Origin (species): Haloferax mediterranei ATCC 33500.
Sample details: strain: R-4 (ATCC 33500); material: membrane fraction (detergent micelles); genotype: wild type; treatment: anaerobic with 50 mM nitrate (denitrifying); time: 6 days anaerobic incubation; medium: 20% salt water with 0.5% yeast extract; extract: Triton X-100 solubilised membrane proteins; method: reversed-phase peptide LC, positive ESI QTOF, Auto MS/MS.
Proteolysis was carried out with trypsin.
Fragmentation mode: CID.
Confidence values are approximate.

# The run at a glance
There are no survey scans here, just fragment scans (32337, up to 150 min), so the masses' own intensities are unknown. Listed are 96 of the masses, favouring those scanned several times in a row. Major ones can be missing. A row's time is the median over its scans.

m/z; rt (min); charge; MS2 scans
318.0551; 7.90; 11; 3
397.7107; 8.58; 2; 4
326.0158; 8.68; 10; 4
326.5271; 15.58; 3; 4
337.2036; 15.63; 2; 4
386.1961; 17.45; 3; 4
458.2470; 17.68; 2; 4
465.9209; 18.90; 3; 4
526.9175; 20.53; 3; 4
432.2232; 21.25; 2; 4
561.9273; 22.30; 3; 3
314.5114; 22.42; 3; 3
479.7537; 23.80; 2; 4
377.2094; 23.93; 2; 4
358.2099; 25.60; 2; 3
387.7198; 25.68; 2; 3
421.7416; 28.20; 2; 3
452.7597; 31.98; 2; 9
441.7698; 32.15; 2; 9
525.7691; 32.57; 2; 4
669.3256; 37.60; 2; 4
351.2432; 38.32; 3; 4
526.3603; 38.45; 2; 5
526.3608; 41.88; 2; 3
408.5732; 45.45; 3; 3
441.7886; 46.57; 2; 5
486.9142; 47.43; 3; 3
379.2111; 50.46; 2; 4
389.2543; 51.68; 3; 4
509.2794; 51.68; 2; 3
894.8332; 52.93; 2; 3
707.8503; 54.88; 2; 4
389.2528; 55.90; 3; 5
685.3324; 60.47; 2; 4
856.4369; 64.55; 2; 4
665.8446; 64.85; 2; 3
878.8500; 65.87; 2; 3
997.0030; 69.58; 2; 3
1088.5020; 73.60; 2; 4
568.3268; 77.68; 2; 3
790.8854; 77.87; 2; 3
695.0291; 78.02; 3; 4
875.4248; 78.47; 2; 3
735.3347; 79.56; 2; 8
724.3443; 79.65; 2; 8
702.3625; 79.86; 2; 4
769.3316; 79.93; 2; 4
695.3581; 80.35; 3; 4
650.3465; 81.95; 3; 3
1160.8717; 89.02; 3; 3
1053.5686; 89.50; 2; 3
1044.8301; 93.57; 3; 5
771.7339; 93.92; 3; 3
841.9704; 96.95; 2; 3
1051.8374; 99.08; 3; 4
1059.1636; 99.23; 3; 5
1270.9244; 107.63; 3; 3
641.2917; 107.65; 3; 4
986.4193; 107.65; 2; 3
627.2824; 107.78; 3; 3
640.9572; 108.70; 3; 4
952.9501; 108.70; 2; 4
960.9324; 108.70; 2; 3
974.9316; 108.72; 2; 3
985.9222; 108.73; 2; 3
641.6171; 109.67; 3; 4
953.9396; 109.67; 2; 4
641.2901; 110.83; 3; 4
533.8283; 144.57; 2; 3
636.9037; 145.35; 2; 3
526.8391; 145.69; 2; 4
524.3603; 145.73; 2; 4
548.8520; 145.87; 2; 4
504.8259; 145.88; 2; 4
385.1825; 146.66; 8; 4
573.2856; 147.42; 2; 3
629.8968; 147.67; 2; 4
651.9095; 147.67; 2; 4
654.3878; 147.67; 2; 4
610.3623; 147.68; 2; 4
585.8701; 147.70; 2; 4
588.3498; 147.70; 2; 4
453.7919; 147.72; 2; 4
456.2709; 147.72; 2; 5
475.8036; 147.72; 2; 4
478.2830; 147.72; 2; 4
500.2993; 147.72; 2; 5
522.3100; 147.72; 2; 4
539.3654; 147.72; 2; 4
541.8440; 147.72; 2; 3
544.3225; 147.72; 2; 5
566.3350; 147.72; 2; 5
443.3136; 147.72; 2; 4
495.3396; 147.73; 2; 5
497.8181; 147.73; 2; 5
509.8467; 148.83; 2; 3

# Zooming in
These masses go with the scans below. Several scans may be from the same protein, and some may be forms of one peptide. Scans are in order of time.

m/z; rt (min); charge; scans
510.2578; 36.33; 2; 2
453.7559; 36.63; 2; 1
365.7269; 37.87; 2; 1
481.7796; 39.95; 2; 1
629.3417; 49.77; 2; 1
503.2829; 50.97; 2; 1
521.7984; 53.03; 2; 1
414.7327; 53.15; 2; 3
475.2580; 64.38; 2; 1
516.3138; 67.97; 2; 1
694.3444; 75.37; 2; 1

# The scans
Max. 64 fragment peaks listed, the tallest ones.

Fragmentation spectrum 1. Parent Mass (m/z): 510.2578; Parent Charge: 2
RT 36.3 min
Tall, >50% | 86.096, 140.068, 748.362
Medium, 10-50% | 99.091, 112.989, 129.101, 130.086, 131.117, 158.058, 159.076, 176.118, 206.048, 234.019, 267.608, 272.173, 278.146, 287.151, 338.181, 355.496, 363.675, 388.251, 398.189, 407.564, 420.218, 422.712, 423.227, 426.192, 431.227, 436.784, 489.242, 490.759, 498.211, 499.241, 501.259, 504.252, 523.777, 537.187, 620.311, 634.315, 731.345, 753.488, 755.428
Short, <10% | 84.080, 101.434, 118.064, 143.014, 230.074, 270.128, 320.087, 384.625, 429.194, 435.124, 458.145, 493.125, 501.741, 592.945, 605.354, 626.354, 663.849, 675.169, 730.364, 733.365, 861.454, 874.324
Proposed sequence: GTIQNDIMK (likely, 80%); else none of these (long shot, 20%)
Peak labels: 84.080 -> imm(K-NH3); 86.096 -> imm(L/I); 129.101 -> y1-H2O+; 130.086 -> y1-NH3+; 159.076 -> b2+; 422.712 -> y7-NH3++; 431.227 -> y7++; 489.242 -> y4-NH3+; 501.259 -> parent-H2O++; 620.311 -> y5+; 731.345 -> y6-NH3+; 748.362 -> y6+; 861.454 -> y7+

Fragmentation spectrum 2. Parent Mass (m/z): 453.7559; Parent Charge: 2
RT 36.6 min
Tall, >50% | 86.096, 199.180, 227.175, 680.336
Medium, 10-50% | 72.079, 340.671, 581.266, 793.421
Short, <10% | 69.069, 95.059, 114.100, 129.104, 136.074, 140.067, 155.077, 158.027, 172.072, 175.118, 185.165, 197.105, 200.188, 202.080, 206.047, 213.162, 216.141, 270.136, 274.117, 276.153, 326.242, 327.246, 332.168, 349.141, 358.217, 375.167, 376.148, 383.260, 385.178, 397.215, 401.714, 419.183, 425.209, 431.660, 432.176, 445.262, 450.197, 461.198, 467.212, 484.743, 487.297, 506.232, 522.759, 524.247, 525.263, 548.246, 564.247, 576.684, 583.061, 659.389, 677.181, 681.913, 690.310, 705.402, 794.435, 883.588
Proposed sequence: ILVGGYER (near certain, 99%)
Peak labels: 72.079 -> imm(V); 86.096 -> imm(L/I); 136.074 -> imm(Y); 175.118 -> y1+; 199.180 -> a2+; 227.175 -> b2+; 326.242 -> b3+; 340.671 -> y6++; 383.260 -> b4+; 397.215 -> y7++; 450.197 -> y3-NH3+; 506.232 -> y4-H2O+; 524.247 -> y4+; 564.247 -> y5-NH3+; 581.266 -> y5+; 680.336 -> y6+; 793.421 -> y7+

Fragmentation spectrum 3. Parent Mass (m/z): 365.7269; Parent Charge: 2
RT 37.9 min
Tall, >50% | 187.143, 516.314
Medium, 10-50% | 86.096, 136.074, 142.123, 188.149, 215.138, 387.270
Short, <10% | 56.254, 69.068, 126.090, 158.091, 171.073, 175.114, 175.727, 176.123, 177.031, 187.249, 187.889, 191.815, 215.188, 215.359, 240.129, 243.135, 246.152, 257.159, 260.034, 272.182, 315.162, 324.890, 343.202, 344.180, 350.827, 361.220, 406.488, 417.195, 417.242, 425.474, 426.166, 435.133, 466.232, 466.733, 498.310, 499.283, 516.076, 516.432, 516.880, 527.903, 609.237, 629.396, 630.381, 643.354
Proposed sequence: TIVGVNK (likely, 75%); else none of these (long shot, 25%)
Peak labels: 86.096 -> imm(L/I); 187.143 -> a2+; 215.138 -> b2+; 343.202 -> y3-NH3+; 417.242 -> y4+; 499.283 -> y5-NH3+; 516.314 -> y5+; 629.396 -> y6+

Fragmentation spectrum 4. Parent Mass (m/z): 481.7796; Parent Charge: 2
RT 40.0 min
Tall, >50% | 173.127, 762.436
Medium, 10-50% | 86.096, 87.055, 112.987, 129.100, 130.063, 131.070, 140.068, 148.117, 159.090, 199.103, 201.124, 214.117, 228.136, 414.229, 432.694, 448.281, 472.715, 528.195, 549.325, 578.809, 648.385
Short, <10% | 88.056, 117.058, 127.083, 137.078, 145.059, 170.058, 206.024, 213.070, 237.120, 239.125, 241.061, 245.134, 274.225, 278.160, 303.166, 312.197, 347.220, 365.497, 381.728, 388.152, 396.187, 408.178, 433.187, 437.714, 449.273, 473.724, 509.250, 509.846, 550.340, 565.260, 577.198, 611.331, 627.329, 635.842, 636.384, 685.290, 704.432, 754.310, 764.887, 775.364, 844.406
Proposed sequence: SLNVTTSIK (near certain, 98%)
Peak labels: 86.096 -> imm(L/I); 87.055 -> imm(N); 173.127 -> a2+; 201.124 -> b2+; 228.136 -> LN internal; 381.728 -> y7++; 414.229 -> b4+; 448.281 -> y4+; 549.325 -> y5+; 648.385 -> y6+; 762.436 -> y7+

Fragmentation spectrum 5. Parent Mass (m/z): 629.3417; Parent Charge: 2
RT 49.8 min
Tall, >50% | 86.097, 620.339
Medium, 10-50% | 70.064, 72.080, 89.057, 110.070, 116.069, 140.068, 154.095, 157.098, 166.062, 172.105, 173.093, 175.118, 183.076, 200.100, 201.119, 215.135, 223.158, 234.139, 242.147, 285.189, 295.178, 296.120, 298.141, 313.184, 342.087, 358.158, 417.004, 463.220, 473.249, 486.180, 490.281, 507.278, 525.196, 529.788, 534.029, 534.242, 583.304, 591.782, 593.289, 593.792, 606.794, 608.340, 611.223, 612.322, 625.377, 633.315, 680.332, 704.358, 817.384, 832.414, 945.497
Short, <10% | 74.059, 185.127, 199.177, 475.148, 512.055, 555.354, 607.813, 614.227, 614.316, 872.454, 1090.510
Proposed sequence: QALLQAVAGDGSK (near certain, 99%)
Peak labels: 72.080 -> imm(V); 86.097 -> imm(L/I); 172.105 -> a2+; 183.076 -> b2-NH3+; 185.127 -> AL internal; 200.100 -> b2+; 234.139 -> y2+; 242.147 -> LQ internal; 285.189 -> a3+; 295.178 -> b3-H2O+; 313.184 -> b3+; 463.220 -> y5+; 473.249 -> y10++; 529.788 -> y11++; 534.242 -> y6+; 608.340 -> b6-NH3+; 620.339 -> parent-H2O++; 625.377 -> b6+; 633.315 -> y7+; 704.358 -> y8+; 832.414 -> y9+; 945.497 -> y10+

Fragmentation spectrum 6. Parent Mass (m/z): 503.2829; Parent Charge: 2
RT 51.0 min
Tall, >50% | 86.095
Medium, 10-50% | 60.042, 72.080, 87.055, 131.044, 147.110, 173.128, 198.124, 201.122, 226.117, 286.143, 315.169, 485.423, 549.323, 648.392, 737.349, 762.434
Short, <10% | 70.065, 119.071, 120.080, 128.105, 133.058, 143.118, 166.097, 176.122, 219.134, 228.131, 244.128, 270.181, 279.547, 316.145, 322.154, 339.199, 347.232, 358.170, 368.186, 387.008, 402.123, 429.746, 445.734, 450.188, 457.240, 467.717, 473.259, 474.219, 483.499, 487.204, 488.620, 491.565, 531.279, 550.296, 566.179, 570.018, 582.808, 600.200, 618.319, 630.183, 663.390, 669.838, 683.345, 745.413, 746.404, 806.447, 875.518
Relative to scan 4, this peptide measures about 43.01 Da heavier. Shared peaks include scan 4's y5+, y6+ and y7+. Moved by the same mass: that scan's b2+ to 244.128, b4+ to 457.240.
Proposed sequence: [Carbamyl]-SLNVTTSIK (very likely, 90%)
Peak labels: 72.080 -> imm(V); 86.095 -> imm(L/I); 87.055 -> imm(N); 131.044 -> b1+; 173.128 -> VT-CO internal; 201.122 -> VT internal; 226.117 -> b2-H2O+; 244.128 -> b2+; 347.232 -> y3+; 358.170 -> b3+; 429.746 -> y8-NH3++; 457.240 -> b4+; 549.323 -> y5+; 648.392 -> y6+; 745.413 -> y7-NH3+; 762.434 -> y7+; 875.518 -> y8+

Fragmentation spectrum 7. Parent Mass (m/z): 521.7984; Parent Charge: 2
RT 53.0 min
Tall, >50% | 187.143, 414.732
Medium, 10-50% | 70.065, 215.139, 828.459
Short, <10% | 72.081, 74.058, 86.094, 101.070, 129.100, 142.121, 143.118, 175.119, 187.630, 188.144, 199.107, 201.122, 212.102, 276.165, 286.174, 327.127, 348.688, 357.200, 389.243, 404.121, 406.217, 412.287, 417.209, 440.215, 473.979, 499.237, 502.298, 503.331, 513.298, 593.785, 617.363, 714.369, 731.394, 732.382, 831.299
Proposed sequence: TIPNDLLTR (near certain, 98%)
Peak labels: 70.065 -> imm(P); 86.094 -> imm(L/I); 175.119 -> y1+; 187.143 -> a2+; 188.144 -> a2+ M+1; 212.102 -> PN internal; 215.139 -> b2+; 276.165 -> y2+; 327.127 -> PND internal; 357.200 -> y6-H2O++; 389.243 -> y3+; 406.217 -> y7-NH3++; 414.732 -> y7++; 440.215 -> IPND internal; 617.363 -> y5+; 714.369 -> y6-NH3+; 731.394 -> y6+; 828.459 -> y7+

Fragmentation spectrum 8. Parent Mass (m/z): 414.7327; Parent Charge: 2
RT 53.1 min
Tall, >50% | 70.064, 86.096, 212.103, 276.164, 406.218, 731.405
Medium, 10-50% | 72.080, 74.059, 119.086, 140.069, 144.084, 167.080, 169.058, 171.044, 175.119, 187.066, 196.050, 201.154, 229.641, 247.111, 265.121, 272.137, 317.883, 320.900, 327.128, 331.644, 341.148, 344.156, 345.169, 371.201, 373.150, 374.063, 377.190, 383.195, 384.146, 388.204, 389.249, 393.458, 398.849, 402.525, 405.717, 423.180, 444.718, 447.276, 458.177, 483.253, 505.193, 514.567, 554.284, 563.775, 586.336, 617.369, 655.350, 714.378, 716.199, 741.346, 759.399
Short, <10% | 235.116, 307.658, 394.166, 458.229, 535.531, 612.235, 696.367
Against scan 7, the neutral mass is about 214.13 Da lighter. Recurring here: scan 7's y1+, y2+, y3+, y5+ and y6+.
Proposed sequence: PNDLLTR (near certain, 98%)
Peak labels: 70.064 -> imm(P); 74.059 -> imm(T); 86.096 -> imm(L/I); 175.119 -> y1+; 212.103 -> b2+; 276.164 -> y2+; 327.128 -> b3+; 389.249 -> y3+; 406.218 -> parent-NH3++; 423.180 -> b4-NH3+; 617.369 -> y5+; 714.378 -> y6-NH3+; 731.405 -> y6+

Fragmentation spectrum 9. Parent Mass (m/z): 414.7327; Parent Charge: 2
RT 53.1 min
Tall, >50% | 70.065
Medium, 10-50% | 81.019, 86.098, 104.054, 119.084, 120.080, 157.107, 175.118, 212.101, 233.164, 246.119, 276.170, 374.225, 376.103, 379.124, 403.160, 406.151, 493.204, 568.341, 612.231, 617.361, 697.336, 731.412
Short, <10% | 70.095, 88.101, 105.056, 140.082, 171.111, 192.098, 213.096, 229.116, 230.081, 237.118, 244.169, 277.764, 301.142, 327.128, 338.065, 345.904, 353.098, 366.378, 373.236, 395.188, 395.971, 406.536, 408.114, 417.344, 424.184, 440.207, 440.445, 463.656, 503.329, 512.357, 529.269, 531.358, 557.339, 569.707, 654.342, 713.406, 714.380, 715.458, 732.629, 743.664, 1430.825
The same precursor as scan 8 and at about the same time. Recurring here: scan 8's b2+, b3+, y1+, y2+, y5+ and y6+.
Proposed sequence: PNDLLTR (near certain, 98%)
Peak labels: 70.065 -> imm(P); 86.098 -> imm(L/I); 157.107 -> y1-H2O+; 175.118 -> y1+; 212.101 -> b2+; 276.170 -> y2+; 327.128 -> b3+; 440.207 -> b4+; 617.361 -> y5+; 654.342 -> b6+; 713.406 -> y6-H2O+; 714.380 -> y6-NH3+; 731.412 -> y6+

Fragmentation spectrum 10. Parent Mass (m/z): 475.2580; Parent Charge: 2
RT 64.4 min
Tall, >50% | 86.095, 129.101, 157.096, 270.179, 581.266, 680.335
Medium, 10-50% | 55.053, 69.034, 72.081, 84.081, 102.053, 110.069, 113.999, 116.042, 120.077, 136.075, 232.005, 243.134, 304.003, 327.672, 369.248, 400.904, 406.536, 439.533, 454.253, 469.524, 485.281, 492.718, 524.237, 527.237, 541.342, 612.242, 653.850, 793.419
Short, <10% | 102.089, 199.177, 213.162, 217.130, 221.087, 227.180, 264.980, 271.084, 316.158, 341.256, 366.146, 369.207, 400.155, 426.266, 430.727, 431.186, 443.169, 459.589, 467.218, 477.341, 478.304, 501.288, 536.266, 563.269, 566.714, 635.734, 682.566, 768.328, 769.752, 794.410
Relative to scan 2, the neutral mass is about 43.00 Da heavier. The peaks in common include that scan's y4+, y5+, y6+ and y7+. Shifted by that mass: scan 2's b2+ to 270.179, b3+ to 369.248, b4+ to 426.266.
Proposed sequence: [Carbamyl]-ILVGGYER (very likely, 90%)
Peak labels: 72.081 -> imm(V); 86.095 -> imm(L/I); 102.053 -> imm(E); 129.101 -> a1+; 136.075 -> imm(Y); 157.096 -> b1+; 270.179 -> b2+; 341.256 -> a3+; 369.248 -> b3+; 426.266 -> b4+; 467.218 -> y3+; 524.237 -> y4+; 581.266 -> y5+; 680.335 -> y6+; 793.419 -> y7+

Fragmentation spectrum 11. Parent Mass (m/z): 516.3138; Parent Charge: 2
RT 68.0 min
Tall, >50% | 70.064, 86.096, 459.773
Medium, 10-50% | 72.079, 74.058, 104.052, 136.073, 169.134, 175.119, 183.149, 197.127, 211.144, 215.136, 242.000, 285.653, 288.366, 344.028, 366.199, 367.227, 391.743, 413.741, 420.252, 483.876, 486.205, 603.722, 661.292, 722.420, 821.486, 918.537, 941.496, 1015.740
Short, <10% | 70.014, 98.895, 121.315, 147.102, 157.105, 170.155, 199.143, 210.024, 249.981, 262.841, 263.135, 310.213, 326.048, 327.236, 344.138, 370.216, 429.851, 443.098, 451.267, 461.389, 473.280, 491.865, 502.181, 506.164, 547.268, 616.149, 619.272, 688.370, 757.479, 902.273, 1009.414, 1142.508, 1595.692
Proposed sequence: IPVGYLLTR (near certain, 98%)
Peak labels: 70.064 -> imm(P); 72.079 -> imm(V); 86.096 -> imm(L/I); 169.134 -> PV-CO internal; 175.119 -> y1+; 183.149 -> a2+; 197.127 -> PV internal; 211.144 -> b2+; 310.213 -> b3+; 459.773 -> y8++; 722.420 -> y6+; 821.486 -> y7+; 918.537 -> y8+

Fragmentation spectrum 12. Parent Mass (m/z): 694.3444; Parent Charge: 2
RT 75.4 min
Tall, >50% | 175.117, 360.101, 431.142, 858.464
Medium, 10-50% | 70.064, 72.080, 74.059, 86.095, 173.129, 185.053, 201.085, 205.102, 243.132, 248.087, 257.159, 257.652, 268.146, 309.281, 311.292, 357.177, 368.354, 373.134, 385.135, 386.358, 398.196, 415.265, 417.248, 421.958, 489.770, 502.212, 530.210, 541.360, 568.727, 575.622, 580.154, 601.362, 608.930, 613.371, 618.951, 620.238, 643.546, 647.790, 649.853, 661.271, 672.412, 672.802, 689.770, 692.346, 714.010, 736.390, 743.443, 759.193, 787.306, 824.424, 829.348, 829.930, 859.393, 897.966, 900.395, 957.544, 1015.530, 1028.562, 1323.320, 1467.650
Proposed sequence: DDEAVDAALEAIR (very likely, 90%)
Peak labels: 72.080 -> imm(V); 86.095 -> imm(L/I); 175.117 -> y1+; 357.177 -> AVDA internal; 360.101 -> b3+; 431.142 -> b4+; 502.212 -> a5+; 530.210 -> b5+; 601.362 -> y5+; 672.412 -> y6+; 743.443 -> y7+; 787.306 -> b8+; 858.464 -> y8+; 900.395 -> b9+; 957.544 -> y9+; 1028.562 -> y10+

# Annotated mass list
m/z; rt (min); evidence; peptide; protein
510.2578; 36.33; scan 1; GTIQNDIMK (uncertain); sbm, if the peptide is right
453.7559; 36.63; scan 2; ILVGGYER; DUF7847 domain-containing protein (I3R6N2)
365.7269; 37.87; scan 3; TIVGVNK (uncertain); sbm, if the peptide is right
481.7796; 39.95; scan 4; SLNVTTSIK; DUF7847 domain-containing protein (I3R6N2)
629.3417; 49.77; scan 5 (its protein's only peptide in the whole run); QALLQAVAGDGSK; thiJ (rests on one peptide)
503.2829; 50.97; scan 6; [Carbamyl]-SLNVTTSIK; DUF7847 domain-containing protein (I3R6N2)
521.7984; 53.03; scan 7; TIPNDLLTR; DUF7847 domain-containing protein (I3R6N2)
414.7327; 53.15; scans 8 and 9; PNDLLTR; DUF7847 domain-containing protein (I3R6N2)
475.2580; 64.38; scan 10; [Carbamyl]-ILVGGYER; DUF7847 domain-containing protein (I3R6N2)
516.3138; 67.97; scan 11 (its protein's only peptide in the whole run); IPVGYLLTR; MFS transporter (M0J8B3) (rests on one peptide)
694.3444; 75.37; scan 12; DDEAVDAALEAIR; sbm

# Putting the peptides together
- Scans 2, 4, 6, 7, 8, 9 and 10: 4 peptides of DUF7847 domain-containing protein (HFX_2203, I3R6N2). These scans cover residues 2-10 and 92-108 of its 245 residues.